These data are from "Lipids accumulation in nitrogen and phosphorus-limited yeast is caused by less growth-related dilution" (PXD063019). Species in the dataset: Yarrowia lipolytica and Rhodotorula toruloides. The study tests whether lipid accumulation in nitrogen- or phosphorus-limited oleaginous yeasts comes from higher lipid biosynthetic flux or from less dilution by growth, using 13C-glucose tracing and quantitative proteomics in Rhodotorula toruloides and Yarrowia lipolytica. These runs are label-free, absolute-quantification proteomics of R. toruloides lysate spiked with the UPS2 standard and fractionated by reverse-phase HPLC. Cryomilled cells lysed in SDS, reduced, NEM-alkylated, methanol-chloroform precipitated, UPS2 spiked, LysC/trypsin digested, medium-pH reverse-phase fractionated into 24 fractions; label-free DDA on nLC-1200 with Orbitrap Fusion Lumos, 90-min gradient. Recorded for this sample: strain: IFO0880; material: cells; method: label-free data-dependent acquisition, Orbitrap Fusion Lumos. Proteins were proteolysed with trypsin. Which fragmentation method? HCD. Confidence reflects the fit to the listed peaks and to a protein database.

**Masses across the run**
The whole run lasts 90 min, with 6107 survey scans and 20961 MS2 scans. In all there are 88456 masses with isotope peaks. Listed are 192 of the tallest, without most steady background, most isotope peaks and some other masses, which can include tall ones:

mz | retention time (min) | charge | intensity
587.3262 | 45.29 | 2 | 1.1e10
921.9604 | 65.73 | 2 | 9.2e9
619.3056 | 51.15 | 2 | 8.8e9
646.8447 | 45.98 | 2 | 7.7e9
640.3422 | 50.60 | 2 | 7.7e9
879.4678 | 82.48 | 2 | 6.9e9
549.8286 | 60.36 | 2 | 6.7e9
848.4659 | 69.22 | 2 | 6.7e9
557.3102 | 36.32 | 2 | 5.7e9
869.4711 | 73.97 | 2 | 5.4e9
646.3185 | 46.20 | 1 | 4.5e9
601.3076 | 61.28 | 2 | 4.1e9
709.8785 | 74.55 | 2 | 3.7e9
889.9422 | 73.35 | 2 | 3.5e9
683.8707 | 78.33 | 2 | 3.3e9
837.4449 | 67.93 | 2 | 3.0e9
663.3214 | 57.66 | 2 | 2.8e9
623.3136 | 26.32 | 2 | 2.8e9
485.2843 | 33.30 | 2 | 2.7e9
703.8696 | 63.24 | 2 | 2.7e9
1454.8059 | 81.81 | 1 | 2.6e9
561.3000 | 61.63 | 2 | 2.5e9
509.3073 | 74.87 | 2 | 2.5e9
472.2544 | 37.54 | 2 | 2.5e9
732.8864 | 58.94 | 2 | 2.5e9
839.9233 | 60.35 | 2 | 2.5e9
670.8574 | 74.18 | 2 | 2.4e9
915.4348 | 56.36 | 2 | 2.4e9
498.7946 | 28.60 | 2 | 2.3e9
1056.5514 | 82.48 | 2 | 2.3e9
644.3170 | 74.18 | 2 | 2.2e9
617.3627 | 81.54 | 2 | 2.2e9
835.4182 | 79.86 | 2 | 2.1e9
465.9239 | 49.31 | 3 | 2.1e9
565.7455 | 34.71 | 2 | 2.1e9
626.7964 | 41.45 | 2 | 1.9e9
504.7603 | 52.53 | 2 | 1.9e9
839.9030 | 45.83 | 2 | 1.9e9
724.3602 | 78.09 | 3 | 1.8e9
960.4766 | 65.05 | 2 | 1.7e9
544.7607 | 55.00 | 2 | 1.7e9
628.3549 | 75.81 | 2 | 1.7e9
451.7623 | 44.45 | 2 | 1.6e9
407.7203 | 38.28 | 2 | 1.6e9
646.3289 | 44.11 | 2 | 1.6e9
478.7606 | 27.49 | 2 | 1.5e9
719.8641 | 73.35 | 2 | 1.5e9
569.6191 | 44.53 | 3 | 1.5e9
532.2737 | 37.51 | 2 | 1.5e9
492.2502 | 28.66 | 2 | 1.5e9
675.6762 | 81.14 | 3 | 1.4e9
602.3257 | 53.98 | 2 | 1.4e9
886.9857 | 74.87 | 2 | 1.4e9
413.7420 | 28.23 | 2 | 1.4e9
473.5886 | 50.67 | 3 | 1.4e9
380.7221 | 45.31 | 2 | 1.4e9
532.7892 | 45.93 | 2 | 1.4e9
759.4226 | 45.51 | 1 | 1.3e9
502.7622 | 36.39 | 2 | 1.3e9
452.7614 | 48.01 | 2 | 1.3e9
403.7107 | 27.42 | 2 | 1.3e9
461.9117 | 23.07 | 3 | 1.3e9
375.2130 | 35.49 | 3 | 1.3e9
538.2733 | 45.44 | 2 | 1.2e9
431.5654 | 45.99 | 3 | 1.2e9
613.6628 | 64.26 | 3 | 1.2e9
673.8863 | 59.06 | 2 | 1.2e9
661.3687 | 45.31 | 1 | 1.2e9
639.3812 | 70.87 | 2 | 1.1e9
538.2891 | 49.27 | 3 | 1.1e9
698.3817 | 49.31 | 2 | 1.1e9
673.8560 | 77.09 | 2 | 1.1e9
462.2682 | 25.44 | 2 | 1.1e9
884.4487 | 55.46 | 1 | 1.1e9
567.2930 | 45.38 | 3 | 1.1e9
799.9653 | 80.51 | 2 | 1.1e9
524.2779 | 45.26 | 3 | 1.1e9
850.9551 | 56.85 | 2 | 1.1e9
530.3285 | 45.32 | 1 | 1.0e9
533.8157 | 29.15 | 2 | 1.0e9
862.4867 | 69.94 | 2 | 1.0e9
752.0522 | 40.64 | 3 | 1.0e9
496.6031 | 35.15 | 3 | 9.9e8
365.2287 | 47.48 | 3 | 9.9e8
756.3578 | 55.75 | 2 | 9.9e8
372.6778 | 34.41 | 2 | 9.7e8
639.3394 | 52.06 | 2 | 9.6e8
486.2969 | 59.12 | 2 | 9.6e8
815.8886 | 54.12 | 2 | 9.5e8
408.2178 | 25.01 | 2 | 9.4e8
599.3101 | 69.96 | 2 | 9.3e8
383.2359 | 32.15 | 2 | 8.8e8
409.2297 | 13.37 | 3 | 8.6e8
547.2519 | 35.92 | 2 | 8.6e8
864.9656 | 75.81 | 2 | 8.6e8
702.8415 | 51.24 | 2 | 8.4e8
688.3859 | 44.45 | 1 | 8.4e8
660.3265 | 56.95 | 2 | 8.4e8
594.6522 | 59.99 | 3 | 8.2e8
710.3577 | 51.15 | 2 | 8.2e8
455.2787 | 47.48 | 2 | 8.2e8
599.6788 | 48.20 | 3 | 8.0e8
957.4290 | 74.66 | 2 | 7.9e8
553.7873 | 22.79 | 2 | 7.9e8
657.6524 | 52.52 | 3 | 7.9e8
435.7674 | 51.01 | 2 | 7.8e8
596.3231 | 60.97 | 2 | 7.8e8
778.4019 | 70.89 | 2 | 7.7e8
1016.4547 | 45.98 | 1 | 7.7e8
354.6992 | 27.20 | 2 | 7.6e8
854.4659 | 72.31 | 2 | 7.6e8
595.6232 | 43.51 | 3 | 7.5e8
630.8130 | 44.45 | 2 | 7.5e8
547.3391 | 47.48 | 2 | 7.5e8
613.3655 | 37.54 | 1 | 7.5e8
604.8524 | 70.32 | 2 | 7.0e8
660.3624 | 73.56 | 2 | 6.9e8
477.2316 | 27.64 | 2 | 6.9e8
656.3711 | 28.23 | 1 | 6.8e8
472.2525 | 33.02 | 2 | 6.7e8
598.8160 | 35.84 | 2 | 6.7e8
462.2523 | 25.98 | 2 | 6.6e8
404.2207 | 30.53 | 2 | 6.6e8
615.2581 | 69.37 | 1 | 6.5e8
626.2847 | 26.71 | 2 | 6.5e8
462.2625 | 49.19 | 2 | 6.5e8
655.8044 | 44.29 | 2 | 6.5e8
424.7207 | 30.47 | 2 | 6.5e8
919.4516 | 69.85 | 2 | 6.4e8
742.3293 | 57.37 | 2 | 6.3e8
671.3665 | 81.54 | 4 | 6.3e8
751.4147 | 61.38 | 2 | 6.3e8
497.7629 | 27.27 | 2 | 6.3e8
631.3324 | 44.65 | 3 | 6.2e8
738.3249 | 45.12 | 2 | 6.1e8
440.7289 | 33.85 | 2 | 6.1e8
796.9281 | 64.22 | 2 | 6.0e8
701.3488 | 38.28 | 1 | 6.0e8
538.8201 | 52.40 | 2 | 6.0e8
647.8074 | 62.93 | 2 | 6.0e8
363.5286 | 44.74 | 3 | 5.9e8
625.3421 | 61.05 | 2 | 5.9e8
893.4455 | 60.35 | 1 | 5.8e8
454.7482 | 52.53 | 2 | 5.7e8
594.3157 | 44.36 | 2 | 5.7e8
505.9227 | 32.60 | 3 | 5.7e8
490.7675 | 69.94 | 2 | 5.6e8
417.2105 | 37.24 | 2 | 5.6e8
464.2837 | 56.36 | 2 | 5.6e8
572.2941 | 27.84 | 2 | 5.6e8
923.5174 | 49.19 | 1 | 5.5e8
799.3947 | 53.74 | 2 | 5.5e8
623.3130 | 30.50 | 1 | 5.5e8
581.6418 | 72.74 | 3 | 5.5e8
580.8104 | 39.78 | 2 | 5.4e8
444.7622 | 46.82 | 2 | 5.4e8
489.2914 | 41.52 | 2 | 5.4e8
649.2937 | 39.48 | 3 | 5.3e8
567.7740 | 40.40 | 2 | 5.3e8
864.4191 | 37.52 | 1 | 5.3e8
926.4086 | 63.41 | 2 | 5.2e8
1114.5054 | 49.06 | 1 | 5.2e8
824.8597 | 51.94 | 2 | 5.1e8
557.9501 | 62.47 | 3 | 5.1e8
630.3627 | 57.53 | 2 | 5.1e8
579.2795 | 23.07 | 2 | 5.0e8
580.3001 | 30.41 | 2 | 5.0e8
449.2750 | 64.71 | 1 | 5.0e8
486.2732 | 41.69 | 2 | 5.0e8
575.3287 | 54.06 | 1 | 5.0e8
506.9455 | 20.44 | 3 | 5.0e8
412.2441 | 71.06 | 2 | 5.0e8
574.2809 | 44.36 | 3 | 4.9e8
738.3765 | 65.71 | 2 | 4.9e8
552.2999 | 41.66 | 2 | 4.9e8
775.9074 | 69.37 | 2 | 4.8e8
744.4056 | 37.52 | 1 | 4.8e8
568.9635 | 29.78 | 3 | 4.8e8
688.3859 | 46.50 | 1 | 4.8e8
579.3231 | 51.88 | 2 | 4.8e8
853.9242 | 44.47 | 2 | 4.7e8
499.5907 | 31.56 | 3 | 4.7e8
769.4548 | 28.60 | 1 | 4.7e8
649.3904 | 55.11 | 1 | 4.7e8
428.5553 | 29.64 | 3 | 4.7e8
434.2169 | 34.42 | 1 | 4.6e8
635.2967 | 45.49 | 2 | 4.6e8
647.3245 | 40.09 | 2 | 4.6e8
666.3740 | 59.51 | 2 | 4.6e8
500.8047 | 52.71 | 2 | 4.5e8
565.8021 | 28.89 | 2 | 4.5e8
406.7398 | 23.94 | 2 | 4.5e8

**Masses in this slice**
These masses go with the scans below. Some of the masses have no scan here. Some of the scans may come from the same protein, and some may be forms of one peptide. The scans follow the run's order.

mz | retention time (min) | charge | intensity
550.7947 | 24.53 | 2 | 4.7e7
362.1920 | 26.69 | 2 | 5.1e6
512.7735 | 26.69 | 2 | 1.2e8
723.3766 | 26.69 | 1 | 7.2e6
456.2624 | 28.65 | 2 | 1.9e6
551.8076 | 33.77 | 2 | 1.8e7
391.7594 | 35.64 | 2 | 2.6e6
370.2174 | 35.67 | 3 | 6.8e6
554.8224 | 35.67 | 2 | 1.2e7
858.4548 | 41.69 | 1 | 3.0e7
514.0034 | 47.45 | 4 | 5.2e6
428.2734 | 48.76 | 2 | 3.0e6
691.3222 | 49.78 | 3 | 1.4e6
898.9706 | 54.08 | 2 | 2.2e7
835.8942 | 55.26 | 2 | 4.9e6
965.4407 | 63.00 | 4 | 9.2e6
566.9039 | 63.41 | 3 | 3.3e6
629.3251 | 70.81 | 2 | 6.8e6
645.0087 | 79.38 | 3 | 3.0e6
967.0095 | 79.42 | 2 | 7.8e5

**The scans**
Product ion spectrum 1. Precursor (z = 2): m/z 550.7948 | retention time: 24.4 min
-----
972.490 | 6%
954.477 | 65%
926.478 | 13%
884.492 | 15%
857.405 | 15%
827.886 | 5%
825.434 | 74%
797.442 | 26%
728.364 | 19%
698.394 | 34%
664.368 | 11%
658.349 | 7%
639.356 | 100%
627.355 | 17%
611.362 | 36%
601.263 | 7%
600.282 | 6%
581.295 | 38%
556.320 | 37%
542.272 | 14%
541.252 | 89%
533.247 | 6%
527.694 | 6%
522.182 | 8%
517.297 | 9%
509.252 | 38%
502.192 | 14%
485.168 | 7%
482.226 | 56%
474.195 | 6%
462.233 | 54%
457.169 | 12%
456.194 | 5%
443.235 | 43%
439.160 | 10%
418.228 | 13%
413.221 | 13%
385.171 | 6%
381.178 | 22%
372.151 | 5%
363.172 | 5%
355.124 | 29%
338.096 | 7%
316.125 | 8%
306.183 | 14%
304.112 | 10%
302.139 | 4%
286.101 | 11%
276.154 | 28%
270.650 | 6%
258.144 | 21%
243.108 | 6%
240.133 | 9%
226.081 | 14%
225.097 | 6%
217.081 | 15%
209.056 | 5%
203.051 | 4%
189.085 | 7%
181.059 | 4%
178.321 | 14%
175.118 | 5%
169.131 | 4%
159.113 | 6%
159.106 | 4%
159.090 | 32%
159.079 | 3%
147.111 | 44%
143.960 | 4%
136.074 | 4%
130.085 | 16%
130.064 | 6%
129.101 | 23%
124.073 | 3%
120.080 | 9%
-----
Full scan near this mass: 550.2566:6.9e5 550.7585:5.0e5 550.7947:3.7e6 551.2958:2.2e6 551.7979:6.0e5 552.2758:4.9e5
Annotated peaks: y1 = 147.11, y2 = 276.15, y3 = 462.23, y5 = 658.35, b4 = 443.24, b5++ = 270.65, b6 = 639.36, b7 = 825.43, b7++ = 413.22, b8 = 954.48, y1-H2O = 129.10, y1-NH3 = 130.09, y2-H2O = 258.14, y8-H2O = 926.48, a6 = 611.36, a7 = 797.44, W immonium = 159.09
Likeliest peptide: RTANPVWEK
Estimated probability: 75%
Other contenders: none of these 25%

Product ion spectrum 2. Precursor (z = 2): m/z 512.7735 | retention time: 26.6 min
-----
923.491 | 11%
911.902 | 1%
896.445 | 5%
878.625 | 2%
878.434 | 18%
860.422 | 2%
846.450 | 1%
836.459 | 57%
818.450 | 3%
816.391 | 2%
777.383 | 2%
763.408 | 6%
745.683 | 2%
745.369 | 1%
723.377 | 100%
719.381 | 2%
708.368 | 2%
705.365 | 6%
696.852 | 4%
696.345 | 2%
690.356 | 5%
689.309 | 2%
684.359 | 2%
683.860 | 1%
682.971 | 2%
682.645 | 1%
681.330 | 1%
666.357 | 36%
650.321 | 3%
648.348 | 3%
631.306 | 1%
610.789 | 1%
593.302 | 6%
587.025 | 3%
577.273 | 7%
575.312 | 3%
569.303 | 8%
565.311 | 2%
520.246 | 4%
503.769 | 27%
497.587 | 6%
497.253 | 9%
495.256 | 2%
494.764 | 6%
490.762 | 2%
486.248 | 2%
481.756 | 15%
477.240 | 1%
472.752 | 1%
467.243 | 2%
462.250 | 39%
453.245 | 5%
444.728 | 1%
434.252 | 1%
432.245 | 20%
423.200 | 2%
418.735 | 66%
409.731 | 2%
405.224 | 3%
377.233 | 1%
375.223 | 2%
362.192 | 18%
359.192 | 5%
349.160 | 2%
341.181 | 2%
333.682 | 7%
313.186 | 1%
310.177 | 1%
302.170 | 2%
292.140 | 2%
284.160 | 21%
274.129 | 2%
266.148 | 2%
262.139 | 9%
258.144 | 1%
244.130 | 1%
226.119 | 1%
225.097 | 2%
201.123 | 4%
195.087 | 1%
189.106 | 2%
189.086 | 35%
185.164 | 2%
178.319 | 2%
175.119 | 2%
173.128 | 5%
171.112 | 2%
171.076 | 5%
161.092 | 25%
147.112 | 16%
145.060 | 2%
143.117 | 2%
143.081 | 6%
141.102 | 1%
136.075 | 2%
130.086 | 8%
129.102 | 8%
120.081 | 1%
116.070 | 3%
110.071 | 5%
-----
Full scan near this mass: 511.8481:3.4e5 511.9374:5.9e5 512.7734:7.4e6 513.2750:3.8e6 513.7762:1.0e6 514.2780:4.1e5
Annotated peaks: y1 = 147.11, y2 = 262.14, y3 = 375.22, y4 = 432.25, y5 = 569.30, y6 = 666.36, y6++ = 333.68, y7 = 723.38, y7++ = 362.19, y8 = 836.46, y8++ = 418.74, y9 = 923.49, y9++ = 462.25, b2 = 189.09, b3 = 302.17, b4 = 359.19, b6 = 593.30, b7 = 650.32, b8 = 763.41, b9 = 878.43, y1-H2O = 129.10, y1-NH3 = 130.09, y2-H2O = 244.13, y6-H2O = 648.35, y7-H2O = 705.37, y8-H2O = 818.45, y8-H2O++ = 409.73, y9-H2O++ = 453.25, b2-H2O = 171.08, b3-H2O = 284.16, b4-H2O = 341.18, b9-H2O = 860.42, a2 = 161.09, a6 = 565.31, prec-H2O++ = 503.77, internal-LG-CO = 143.12, internal-LG = 171.11, internal-SL-CO = 173.13, internal-HG = 195.09, internal-SL = 201.12, internal-SLG = 258.14, internal-GPH = 292.14, internal-GPHG = 349.16, internal-LGPH = 405.22, internal-HGLD = 423.20, H immonium = 110.07
Likeliest peptide: TSLGPHGLDK
Estimated probability: 99%

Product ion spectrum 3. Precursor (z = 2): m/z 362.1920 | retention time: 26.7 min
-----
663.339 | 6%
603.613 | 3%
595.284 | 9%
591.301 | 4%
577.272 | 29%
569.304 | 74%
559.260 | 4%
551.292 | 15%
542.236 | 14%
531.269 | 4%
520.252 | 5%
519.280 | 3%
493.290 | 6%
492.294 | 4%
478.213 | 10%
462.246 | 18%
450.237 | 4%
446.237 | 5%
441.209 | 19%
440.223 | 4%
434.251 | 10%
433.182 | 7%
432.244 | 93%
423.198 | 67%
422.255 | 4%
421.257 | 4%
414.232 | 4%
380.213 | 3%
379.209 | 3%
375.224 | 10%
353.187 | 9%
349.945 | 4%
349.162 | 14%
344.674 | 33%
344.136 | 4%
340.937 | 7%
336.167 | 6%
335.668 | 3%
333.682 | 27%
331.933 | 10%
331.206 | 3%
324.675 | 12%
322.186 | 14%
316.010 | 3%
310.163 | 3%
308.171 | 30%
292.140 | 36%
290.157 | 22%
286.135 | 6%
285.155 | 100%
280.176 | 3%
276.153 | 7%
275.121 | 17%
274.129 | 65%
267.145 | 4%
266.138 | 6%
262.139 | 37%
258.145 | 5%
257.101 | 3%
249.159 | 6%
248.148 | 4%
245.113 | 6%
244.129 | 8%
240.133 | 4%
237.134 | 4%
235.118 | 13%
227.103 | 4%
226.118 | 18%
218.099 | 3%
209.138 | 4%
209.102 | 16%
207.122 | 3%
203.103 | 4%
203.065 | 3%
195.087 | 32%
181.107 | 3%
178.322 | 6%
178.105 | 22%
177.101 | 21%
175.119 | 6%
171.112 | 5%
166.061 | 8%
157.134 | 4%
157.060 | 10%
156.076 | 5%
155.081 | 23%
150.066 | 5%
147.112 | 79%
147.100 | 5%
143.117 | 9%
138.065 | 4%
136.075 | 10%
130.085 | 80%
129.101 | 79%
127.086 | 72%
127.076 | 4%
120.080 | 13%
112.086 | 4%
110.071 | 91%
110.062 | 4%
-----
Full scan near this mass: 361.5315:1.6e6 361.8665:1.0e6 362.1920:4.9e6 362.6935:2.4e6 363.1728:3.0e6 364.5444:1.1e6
Compared with scan 2, this peptide measures about 301.16 Da lighter. The two peak together, so the shorter may have broken off the longer in the ion source. The peaks in common include scan 2's y1, y2, y3, y4, y5 and y6++. Moved by the same mass: that scan's b6 to 292.14 (b3 here), b7 to 349.16 (b4 here), b8 to 462.25 (b5 here), b9 to 577.27 (b6 here).
Annotated peaks: y1 = 147.11, y2 = 262.14, y3 = 375.22, y4 = 432.24, y5 = 569.30, y5++ = 285.16, y6++ = 333.68, b2 = 155.08, b3 = 292.14, b4 = 349.16, b5 = 462.25, b6 = 577.27, y1-H2O = 129.10, y1-NH3 = 130.09, y2-H2O = 244.13, y2-NH3 = 245.11, y4-H2O = 414.23, y5-H2O = 551.29, y5-H2O++ = 276.15, y6-H2O++ = 324.68, b3-H2O = 274.13, b6-H2O = 559.26, a2 = 127.09, a5 = 434.25, prec-H2O++ = 353.19, internal-GL-CO = 143.12, internal-GL = 171.11, internal-HG = 195.09, internal-PH-CO = 207.12, internal-PH = 235.12, internal-HGL = 308.17, internal-HGLD = 423.20, internal-PHGLD = 520.25, H immonium = 110.07
Likeliest peptide: GPHGLDK
Estimated probability: 99%

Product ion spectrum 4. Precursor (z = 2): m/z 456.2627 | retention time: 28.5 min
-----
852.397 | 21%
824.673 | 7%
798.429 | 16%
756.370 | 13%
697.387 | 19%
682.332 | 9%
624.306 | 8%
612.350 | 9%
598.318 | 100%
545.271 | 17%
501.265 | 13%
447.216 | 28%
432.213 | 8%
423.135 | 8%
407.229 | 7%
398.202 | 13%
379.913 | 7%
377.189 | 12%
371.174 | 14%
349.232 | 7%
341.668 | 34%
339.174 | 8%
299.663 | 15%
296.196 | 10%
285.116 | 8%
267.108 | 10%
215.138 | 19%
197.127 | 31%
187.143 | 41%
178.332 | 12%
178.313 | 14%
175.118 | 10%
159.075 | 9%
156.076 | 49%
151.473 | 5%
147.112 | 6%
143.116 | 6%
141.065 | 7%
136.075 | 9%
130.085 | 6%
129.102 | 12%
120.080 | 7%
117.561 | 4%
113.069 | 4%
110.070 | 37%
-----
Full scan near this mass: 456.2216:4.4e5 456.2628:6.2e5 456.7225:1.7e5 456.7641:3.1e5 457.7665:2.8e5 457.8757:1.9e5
Annotated peaks: y1 = 147.11, y4 = 501.27, y5 = 598.32, y5++ = 299.66, y6 = 697.39, y7 = 798.43, b2 = 215.14, y1-H2O = 129.10, y1-NH3 = 130.09, b2-H2O = 197.13, b3-H2O = 296.20, a2 = 187.14
Likeliest peptide: ITVPPEQK
Estimated probability: 99%

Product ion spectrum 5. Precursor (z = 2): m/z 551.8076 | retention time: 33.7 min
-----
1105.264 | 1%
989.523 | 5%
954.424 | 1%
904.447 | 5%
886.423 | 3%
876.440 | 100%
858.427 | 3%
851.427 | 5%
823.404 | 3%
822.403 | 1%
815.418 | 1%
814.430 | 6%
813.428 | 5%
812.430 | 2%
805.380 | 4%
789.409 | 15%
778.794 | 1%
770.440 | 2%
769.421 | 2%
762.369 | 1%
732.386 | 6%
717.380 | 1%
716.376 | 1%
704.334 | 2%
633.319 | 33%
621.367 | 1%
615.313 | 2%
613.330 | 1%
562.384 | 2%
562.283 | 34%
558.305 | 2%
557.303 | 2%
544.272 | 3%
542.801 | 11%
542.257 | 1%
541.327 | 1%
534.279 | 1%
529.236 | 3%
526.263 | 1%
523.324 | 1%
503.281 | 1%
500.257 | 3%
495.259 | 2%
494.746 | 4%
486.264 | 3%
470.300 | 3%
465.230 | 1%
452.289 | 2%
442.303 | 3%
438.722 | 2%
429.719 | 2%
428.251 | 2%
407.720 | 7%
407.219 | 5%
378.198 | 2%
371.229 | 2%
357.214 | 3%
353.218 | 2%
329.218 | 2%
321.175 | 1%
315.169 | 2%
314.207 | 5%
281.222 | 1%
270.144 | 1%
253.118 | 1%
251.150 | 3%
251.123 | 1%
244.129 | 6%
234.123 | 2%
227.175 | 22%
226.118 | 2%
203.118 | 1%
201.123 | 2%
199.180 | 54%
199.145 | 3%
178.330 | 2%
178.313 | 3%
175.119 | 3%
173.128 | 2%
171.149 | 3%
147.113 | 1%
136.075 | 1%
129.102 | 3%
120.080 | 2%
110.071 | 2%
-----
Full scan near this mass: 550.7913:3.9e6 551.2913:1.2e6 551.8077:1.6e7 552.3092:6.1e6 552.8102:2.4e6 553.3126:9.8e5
Annotated peaks: y1 = 147.11, y3 = 321.18, y4 = 378.20, y5 = 465.23, y6 = 562.28, y7 = 633.32, y8 = 732.39, y9 = 789.41, y10 = 876.44, y10++ = 438.72, y11 = 989.52, b2 = 227.18, b3 = 314.21, b4 = 371.23, b5 = 470.30, y1-H2O = 129.10, y6-H2O = 544.27, y7-H2O = 615.31, y10-H2O = 858.43, y10-H2O++ = 429.72, y11-H2O++ = 486.26, b4-H2O = 353.22, b5-H2O = 452.29, b6-H2O = 523.32, a2 = 199.18, a5 = 442.30, prec-H2O++ = 542.80, internal-LS-CO = 173.13, internal-LS = 201.12, internal-SGV-H2O = 226.12, internal-SGV = 244.13, internal-LSGV = 357.21
Likeliest peptide: LLSGVAPSGSSK
Estimated probability: 99%

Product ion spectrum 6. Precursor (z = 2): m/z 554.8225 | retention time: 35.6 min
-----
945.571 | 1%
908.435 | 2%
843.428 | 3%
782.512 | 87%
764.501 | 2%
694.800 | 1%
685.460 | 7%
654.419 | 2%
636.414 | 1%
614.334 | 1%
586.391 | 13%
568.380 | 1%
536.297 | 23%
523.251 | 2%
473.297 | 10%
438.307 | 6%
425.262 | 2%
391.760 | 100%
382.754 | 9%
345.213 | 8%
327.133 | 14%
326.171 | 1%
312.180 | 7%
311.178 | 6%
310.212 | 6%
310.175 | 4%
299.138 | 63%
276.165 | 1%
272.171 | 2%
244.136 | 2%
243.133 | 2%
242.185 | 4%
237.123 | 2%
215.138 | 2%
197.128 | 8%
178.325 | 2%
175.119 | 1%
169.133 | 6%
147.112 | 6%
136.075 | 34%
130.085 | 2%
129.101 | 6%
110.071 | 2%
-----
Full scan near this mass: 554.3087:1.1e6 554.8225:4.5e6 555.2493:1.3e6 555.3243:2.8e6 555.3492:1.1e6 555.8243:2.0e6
Annotated peaks: y1 = 147.11, y3 = 345.21, y5 = 586.39, y6 = 685.46, y7 = 782.51, y7++ = 391.76, y8 = 945.57, b2 = 327.13, b4 = 523.25, y1-H2O = 129.10, y1-NH3 = 130.09, y5-H2O = 568.38, y7-H2O = 764.50, y7-H2O++ = 382.75, a2 = 299.14, internal-PV-CO = 169.13, internal-PV = 197.13, internal-LK = 242.19, internal-PVL = 310.21, internal-PVLK = 438.31, Y immonium = 136.08
Likeliest peptide: YYPVLKPTK
Estimated probability: 99%

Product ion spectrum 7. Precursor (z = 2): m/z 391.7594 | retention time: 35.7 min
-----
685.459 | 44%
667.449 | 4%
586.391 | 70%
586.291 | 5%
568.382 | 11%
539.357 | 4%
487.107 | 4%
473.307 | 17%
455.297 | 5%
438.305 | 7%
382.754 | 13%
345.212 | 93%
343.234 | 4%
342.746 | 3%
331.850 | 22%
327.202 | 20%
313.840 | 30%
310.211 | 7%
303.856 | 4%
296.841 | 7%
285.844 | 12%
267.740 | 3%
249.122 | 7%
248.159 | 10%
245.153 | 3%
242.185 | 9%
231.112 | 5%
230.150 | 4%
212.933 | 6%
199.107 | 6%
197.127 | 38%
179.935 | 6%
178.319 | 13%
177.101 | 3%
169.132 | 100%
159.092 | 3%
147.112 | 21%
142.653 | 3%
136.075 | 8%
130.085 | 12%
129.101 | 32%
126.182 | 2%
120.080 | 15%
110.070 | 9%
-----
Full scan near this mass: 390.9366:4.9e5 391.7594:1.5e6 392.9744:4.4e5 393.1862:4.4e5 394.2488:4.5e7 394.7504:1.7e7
Against scan 6, this peptide measures about 326.13 Da lighter. The two peak together, so the shorter may have broken off the longer in the ion source. Shared peaks include that scan's y1, y3, y5 and y6. Shifted by that mass: that scan's b4 to 197.13 (b2 here).
Annotated peaks: y1 = 147.11, y2 = 248.16, y3 = 345.21, y4 = 473.31, y5 = 586.39, y6 = 685.46, y6++ = 343.23, b2 = 197.13, b3 = 310.21, b4 = 438.31, y1-H2O = 129.10, y1-NH3 = 130.09, y2-H2O = 230.15, y3-H2O = 327.20, y4-H2O = 455.30, y5-H2O = 568.38, y6-H2O = 667.45, a2 = 169.13, prec-H2O++ = 382.75, internal-PT = 199.11, internal-LK = 242.19
Likeliest peptide: PVLKPTK
Estimated probability: 99%

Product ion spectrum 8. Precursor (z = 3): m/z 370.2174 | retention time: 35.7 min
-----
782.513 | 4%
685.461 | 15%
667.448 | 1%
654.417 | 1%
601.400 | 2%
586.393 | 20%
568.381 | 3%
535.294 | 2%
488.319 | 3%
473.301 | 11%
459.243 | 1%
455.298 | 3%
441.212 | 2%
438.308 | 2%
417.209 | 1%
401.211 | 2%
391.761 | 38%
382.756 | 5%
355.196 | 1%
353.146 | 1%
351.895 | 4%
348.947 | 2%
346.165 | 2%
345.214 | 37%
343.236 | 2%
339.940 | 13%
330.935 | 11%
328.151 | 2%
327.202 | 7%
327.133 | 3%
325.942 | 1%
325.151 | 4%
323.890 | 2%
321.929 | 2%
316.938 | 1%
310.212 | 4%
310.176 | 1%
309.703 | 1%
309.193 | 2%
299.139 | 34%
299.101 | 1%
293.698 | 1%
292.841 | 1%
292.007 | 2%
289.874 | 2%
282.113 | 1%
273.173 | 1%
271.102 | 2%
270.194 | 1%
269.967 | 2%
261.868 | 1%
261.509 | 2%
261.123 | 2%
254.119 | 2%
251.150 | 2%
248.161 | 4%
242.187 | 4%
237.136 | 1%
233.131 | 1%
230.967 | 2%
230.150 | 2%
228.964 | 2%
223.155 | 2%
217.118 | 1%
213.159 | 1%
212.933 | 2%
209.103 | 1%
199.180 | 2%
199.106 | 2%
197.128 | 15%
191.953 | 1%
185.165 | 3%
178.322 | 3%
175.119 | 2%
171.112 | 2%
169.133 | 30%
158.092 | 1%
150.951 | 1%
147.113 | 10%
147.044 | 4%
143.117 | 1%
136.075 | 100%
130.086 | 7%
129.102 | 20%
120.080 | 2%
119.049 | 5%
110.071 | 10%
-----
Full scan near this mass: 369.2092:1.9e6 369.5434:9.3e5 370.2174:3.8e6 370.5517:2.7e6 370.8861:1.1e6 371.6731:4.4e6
Same neutral mass as scan 6, in a different charge state and at about the same time. Shared peaks include that scan's b2, y1, y3, y5, y6, y7 and y7++.
Annotated peaks: y1 = 147.11, y2 = 248.16, y3 = 345.21, y5 = 586.39, y5++ = 293.70, y6 = 685.46, y6++ = 343.24, y7 = 782.51, y7++ = 391.76, y7+++ = 261.51, b2 = 327.13, y1-H2O = 129.10, y1-NH3 = 130.09, y2-H2O = 230.15, y3-H2O = 327.20, y4-H2O = 455.30, y5-H2O = 568.38, y6-H2O = 667.45, y7-H2O++ = 382.76, a2 = 299.14, internal-PV-CO = 169.13, internal-PT-CO = 171.11, internal-VL-CO = 185.17, internal-PV = 197.13, internal-PT = 199.11, internal-VL = 213.16, internal-YP-CO = 233.13, internal-LK = 242.19, internal-YP = 261.12, internal-PVL = 310.21, internal-PVLK = 438.31, Y immonium = 136.08
Likeliest peptide: YYPVLKPTK
Estimated probability: 99%

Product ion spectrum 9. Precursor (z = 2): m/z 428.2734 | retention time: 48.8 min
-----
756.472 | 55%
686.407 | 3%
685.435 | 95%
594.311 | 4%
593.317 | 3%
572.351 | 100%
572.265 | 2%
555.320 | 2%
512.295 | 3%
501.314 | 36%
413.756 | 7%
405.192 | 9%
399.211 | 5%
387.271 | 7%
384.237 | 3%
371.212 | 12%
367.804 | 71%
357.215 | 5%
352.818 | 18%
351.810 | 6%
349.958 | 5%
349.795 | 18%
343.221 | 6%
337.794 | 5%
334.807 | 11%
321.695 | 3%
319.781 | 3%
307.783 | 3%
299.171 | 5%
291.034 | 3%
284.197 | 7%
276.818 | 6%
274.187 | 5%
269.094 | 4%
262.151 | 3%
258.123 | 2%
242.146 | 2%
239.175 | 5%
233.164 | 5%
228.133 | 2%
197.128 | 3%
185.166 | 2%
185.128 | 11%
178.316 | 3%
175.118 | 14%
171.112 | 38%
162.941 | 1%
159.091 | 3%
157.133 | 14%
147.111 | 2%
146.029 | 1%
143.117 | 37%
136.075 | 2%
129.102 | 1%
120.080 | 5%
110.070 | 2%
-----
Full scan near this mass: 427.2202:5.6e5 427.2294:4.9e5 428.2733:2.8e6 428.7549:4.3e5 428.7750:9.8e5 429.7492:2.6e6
Annotated peaks: y1 = 175.12, y2 = 274.19, y3 = 387.27, y4 = 501.31, y5 = 572.35, y6 = 685.44, y6++ = 343.22, y7 = 756.47, b2 = 171.11, b3 = 284.20, y5-NH3 = 555.32, a2 = 143.12, internal-AI-CO = 157.13, internal-AI = 185.13, internal-NI = 228.13, internal-IAN = 299.17
Likeliest peptide: VAIANIVR
Estimated probability: 99%

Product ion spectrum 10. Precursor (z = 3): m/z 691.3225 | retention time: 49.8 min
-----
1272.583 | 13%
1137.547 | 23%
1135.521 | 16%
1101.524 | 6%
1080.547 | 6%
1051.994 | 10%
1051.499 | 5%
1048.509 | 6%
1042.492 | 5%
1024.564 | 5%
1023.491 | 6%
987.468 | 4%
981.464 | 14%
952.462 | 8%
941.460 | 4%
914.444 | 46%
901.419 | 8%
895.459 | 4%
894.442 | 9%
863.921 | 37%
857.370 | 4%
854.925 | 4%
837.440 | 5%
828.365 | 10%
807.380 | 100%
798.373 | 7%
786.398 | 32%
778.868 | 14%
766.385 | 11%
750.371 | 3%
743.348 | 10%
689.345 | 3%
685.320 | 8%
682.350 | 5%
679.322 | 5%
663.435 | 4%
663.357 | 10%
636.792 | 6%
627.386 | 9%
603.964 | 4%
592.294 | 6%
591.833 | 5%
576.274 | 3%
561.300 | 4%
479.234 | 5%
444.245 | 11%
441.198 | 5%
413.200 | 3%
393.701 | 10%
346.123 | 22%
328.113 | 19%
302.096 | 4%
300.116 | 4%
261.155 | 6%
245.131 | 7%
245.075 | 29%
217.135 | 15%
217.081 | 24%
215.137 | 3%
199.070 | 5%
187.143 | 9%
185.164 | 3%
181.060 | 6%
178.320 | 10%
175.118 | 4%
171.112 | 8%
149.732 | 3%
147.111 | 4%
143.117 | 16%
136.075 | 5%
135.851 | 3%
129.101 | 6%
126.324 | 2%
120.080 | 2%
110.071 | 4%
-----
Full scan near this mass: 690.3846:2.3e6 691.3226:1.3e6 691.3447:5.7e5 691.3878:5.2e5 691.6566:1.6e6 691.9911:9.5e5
Annotated peaks: y1 = 147.11, y4 = 444.25, y7 = 689.35, y8 = 786.40, y8++ = 393.70, y9 = 901.42, y11 = 1135.52, y12 = 1272.58, y12++ = 636.79, y14++ = 743.35, y15++ = 778.87, y16++ = 807.38, y17++ = 863.92, y18++ = 914.44, b2 = 245.08, b3 = 346.12, y1-H2O = 129.10, y16-H2O++ = 798.37, b3-H2O = 328.11, b4-H2O = 441.20, a2 = 217.08, prec-H2O+++ = 685.32, internal-LG-CO = 143.12, internal-LG = 171.11, internal-TL-CO = 187.14, internal-TL = 215.14, internal-DPS = 300.12, H immonium = 110.07, F immonium = 120.08
Likeliest peptide: DETLGANVHSFDPSASPAEK
Estimated probability: 99%

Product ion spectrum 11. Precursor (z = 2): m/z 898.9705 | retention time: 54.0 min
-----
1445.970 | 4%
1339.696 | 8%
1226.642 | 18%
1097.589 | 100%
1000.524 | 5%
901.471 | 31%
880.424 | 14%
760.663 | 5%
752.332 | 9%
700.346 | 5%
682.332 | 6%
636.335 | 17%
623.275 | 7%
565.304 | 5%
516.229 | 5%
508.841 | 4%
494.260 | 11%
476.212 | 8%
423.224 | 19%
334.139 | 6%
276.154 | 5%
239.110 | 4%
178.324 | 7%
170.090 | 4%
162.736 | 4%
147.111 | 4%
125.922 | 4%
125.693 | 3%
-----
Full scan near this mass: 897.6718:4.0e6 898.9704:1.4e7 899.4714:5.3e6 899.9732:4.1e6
Annotated peaks: y9 = 901.47, y10 = 1000.52, y11 = 1097.59, y12 = 1226.64, y13 = 1339.70, b7 = 700.35, b7-H2O = 682.33, internal-EPVP = 423.22
Likeliest peptide: LADGTLEPVPETTAGVAR
Estimated probability: 90%

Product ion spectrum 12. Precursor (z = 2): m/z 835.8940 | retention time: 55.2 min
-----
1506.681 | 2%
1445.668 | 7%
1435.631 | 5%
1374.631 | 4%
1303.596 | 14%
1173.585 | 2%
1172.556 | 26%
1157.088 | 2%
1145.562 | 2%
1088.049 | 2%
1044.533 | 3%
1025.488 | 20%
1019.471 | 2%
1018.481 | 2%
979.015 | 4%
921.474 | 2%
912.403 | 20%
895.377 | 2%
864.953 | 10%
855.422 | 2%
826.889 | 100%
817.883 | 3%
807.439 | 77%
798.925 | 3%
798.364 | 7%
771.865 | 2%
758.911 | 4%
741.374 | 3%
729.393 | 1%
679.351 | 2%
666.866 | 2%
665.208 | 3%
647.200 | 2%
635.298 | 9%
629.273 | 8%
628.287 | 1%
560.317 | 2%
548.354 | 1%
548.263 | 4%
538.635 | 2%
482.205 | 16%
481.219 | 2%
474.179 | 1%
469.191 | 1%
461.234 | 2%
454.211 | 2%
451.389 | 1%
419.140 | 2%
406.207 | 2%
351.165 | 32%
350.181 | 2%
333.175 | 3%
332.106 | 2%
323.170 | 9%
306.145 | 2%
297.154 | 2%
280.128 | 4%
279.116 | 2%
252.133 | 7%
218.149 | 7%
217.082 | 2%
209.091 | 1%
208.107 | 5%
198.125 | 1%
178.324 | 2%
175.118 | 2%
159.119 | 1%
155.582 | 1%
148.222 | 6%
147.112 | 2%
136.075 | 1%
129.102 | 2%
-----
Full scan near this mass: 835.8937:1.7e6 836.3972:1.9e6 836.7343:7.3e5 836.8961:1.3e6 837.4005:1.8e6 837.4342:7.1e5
Annotated peaks: y1 = 147.11, y2 = 218.15, y3 = 333.18, y4 = 461.23, y5 = 548.26, y6 = 635.30, y7 = 798.36, y8 = 912.40, y9 = 1025.49, y10 = 1172.56, y11 = 1303.60, y12 = 1374.63, y13 = 1445.67, y14++ = 771.87, b3 = 297.15, y1-H2O = 129.10, y8-NH3 = 895.38, b2-H2O = 208.11, b2-NH3 = 209.09, b3-NH3 = 280.13, b4-H2O = 350.18, b4-NH3 = 351.17, b5-H2O = 481.22, b5-NH3 = 482.21, b6-H2O = 628.29, b6-NH3 = 629.27, b7-H2O = 741.37, b8-H2O = 855.42, b9-H2O = 1018.48, b9-NH3 = 1019.47, b13-H2O = 1435.63, a2 = 198.13, prec-H2O++ = 826.89, internal-MF = 279.12, Y immonium = 136.08
Likeliest peptide: QPAAMFINYSSQDAK
Estimated probability: 99%

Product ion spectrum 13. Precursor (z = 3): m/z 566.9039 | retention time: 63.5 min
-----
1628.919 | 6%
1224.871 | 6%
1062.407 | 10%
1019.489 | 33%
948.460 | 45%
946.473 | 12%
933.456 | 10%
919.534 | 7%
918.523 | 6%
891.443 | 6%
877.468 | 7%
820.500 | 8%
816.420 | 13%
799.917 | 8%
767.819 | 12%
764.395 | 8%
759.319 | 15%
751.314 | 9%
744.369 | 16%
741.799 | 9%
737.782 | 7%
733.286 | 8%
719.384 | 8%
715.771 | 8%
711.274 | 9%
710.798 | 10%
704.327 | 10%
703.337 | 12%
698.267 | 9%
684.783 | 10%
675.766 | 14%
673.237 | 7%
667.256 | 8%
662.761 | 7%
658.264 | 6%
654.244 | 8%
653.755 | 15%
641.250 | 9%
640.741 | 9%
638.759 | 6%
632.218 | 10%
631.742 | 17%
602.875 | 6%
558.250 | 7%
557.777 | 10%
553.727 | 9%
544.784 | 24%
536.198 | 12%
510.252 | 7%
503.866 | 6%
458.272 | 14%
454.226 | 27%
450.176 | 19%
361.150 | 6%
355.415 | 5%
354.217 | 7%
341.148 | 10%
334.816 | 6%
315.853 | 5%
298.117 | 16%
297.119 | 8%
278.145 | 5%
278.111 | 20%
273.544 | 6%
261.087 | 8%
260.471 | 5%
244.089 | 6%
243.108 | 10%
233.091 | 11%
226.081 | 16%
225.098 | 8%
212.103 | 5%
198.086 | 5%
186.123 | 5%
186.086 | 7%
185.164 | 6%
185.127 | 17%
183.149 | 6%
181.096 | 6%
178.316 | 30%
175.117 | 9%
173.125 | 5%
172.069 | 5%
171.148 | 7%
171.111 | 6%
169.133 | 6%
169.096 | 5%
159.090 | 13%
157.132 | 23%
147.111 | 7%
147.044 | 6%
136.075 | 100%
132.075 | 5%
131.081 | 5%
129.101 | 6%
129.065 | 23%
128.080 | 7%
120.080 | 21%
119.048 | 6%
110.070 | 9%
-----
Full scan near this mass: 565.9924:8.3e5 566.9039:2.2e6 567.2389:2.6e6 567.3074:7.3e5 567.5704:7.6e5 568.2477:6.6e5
Annotated peaks: no assignments
Likeliest peptide: no confident match

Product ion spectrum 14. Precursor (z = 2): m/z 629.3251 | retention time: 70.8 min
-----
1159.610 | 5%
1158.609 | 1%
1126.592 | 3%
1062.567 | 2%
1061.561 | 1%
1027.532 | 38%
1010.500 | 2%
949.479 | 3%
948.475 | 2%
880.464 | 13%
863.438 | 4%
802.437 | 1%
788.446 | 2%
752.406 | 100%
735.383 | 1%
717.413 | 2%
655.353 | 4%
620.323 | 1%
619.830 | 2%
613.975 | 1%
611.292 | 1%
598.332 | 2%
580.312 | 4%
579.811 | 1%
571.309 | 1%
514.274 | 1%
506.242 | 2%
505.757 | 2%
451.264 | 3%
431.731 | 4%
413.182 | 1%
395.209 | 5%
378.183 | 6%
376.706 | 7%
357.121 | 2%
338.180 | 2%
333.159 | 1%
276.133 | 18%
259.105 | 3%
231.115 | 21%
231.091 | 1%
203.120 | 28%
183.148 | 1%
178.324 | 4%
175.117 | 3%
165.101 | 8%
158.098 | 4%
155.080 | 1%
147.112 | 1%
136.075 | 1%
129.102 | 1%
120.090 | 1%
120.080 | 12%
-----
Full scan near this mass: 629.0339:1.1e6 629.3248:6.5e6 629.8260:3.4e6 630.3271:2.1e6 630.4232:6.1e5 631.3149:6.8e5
Annotated peaks: y1 = 175.12, y2 = 338.18, y3 = 451.26, y4 = 598.33, y5 = 655.35, y6 = 752.41, y6++ = 376.71, y7 = 880.46, y8 = 1027.53, y8++ = 514.27, y9 = 1126.59, b2 = 231.12, b3 = 378.18, b4 = 506.24, y6-NH3 = 735.38, y7-NH3 = 863.44, y8-NH3 = 1010.50, y8-NH3++ = 505.76, a2 = 203.12, prec-H2O++ = 620.32, internal-PG = 155.08, internal-FQ = 276.13, F immonium = 120.08, Y immonium = 136.08
Likeliest peptide: MVFQPGFIYR
Estimated probability: 99%

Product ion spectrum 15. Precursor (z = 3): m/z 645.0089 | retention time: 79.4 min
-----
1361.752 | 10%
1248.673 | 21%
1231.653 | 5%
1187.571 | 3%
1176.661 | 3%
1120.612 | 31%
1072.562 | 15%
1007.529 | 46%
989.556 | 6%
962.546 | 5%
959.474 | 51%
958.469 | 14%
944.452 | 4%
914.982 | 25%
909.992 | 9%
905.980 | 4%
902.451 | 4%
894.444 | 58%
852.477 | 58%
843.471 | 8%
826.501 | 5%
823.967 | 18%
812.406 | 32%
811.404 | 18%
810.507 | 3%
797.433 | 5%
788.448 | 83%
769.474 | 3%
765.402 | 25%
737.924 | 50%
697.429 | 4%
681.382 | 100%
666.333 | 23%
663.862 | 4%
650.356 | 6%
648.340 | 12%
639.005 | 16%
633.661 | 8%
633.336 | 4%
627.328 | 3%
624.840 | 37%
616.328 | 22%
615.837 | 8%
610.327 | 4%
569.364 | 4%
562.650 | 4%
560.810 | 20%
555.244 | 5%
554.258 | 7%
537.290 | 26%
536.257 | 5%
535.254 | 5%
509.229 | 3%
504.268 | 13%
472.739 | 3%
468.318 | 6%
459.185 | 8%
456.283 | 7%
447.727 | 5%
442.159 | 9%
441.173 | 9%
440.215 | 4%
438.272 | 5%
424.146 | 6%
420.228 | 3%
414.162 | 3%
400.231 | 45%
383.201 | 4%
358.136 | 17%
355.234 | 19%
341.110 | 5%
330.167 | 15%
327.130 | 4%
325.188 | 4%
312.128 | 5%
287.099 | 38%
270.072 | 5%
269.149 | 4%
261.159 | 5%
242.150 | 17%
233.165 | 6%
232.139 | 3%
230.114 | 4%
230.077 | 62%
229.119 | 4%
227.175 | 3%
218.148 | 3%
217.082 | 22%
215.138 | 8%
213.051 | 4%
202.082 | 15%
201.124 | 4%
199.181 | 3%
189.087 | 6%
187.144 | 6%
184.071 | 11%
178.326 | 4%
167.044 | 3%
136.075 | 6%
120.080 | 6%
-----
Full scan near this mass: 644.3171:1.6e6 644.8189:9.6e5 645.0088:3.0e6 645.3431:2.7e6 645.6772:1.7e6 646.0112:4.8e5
Annotated peaks: y2 = 232.14, y4 = 400.23, y5 = 537.29, y5++ = 269.15, y6 = 666.33, y7 = 765.40, y7++ = 383.20, y8 = 894.44, y8++ = 447.73, y9 = 1007.53, y9++ = 504.27, y10 = 1120.61, y10++ = 560.81, y11 = 1248.67, y11++ = 624.84, y12 = 1361.75, y12++ = 681.38, y13++ = 737.92, y14++ = 788.45, y15++ = 823.97, y16++ = 852.48, y17++ = 909.99, b2 = 230.08, b3 = 287.10, b4 = 358.14, b5 = 459.19, y11-NH3 = 1231.65, y11-H2O++ = 615.84, y11-NH3++ = 616.33, y16-H2O++ = 843.47, b2-NH3 = 213.05, b3-NH3 = 270.07, b4-NH3 = 341.11, b5-H2O = 441.17, b5-NH3 = 442.16, b6-H2O = 554.26, b6-NH3 = 555.24, a2 = 202.08, prec-H2O+++ = 639.01, internal-TI-CO = 187.14, internal-IL-CO = 199.18, internal-EV-CO = 201.12, internal-TI = 215.14, internal-IL = 227.18, internal-EV = 229.12, internal-GAT = 230.11, internal-LQ = 242.15, internal-ILQ = 355.23, internal-TILQ = 456.28, internal-ILQL = 468.32
Likeliest peptide: NDGATILQLIEVEHPAGR
Estimated probability: 99%

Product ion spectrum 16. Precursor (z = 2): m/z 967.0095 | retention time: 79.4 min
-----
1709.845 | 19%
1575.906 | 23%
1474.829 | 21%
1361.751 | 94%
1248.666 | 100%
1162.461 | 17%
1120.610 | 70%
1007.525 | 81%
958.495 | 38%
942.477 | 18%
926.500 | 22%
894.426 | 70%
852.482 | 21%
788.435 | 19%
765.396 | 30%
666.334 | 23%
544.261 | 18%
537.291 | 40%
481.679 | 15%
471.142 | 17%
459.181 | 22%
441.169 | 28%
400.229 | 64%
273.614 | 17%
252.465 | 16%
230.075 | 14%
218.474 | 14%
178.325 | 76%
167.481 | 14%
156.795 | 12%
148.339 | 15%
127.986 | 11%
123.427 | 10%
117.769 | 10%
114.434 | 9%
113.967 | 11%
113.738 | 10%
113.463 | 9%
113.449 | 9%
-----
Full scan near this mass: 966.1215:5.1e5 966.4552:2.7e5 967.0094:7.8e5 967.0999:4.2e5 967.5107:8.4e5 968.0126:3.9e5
Same neutral mass as scan 15, in a different charge state and at about the same time. The peaks in common include scan 15's y7, y8, y9, y10, y11, y12, y14++ and y16++.
Annotated peaks: y4 = 400.23, y5 = 537.29, y6 = 666.33, y7 = 765.40, y8 = 894.43, y9 = 1007.53, y10 = 1120.61, y11 = 1248.67, y12 = 1361.75, y13 = 1474.83, y14 = 1575.91, y14++ = 788.44, y16++ = 852.48, b2 = 230.08, b5 = 459.18, b9 = 926.50, b5-H2O = 441.17, prec-NH3++ = 958.50
Likeliest peptide: NDGATILQLIEVEHPAGR
Estimated probability: 99%

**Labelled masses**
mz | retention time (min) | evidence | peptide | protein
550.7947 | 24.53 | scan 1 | RTANPVWEK (uncertain) | BY PROTMAP: gi|647397055|emb|CDR39823.1| RHTO0S04e10198g1_1 [Rhodosporidium toruloides] (A0A0K3C7T5), if the peptide is right
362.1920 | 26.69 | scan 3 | GPHGLDK | T-complex protein 1 subunit alpha (A0A0K3CDU1)
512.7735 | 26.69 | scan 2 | TSLGPHGLDK | T-complex protein 1 subunit alpha (A0A0K3CDU1)
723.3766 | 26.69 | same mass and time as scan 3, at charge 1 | GPHGLDK | T-complex protein 1 subunit alpha (A0A0K3CDU1)
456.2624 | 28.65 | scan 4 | ITVPPEQK | T-complex protein 1 subunit alpha (A0A0K3CDU1)
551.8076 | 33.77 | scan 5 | LLSGVAPSGSSK | Proteophosphoglycan ppg4 (A0A0K3CC99)
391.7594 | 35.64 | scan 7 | PVLKPTK | BY PROTMAP: gi|647397055|emb|CDR39823.1| RHTO0S04e10198g1_1 [Rhodosporidium toruloides] (A0A0K3C7T5)
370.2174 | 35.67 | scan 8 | YYPVLKPTK | BY PROTMAP: gi|647397055|emb|CDR39823.1| RHTO0S04e10198g1_1 [Rhodosporidium toruloides] (A0A0K3C7T5)
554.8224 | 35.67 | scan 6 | YYPVLKPTK | BY PROTMAP: gi|647397055|emb|CDR39823.1| RHTO0S04e10198g1_1 [Rhodosporidium toruloides] (A0A0K3C7T5)
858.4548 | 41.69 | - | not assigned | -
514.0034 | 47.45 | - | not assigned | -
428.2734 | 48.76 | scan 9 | VAIANIVR | T-complex protein 1 subunit alpha (A0A0K3CDU1)
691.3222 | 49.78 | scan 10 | DETLGANVHSFDPSASPAEK | BY PROTMAP: gi|647397055|emb|CDR39823.1| RHTO0S04e10198g1_1 [Rhodosporidium toruloides] (A0A0K3C7T5)
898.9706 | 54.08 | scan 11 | LADGTLEPVPETTAGVAR | BY PROTMAP: gi|647397055|emb|CDR39823.1| RHTO0S04e10198g1_1 [Rhodosporidium toruloides] (A0A0K3C7T5)
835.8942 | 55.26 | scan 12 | QPAAMFINYSSQDAK | Proteophosphoglycan ppg4 (A0A0K3CC99)
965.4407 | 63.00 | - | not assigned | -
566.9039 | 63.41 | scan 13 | not assigned | -
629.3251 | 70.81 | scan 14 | MVFQPGFIYR | BY PROTMAP: gi|647397055|emb|CDR39823.1| RHTO0S04e10198g1_1 [Rhodosporidium toruloides] (A0A0K3C7T5)
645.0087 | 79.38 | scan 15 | NDGATILQLIEVEHPAGR | T-complex protein 1 subunit alpha (A0A0K3CDU1)
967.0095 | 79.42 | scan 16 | NDGATILQLIEVEHPAGR | T-complex protein 1 subunit alpha (A0A0K3CDU1)

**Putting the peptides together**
- Scans 2, 3, 4, 9, 15 and 16: 5 peptides of T-complex protein 1 subunit alpha (FGENESH: predicted gene_7.140, A0A0K3CDU1). These scans cover residues 38-55, 68-85 and 546-553 of its 560 residues.
- Scans 5 and 12: 2 peptides of Proteophosphoglycan ppg4 (FGENESH: predicted gene_3.559, A0A0K3CC99). These scans cover residues 618-632 and 634-645 of its 691 residues.
- Scans 6, 7, 8, 10, 11 and 14: 5 peptides of BY PROTMAP: gi|647397055|emb|CDR39823.1| RHTO0S04e10198g1_1 [Rhodosporidium toruloides] (FGENESH: predicted gene_1.416, A0A0K3C7T5). These scans cover residues 22-41, 593-619 and 1230-1239 of its 1553 residues. Scan 1 may belong here too.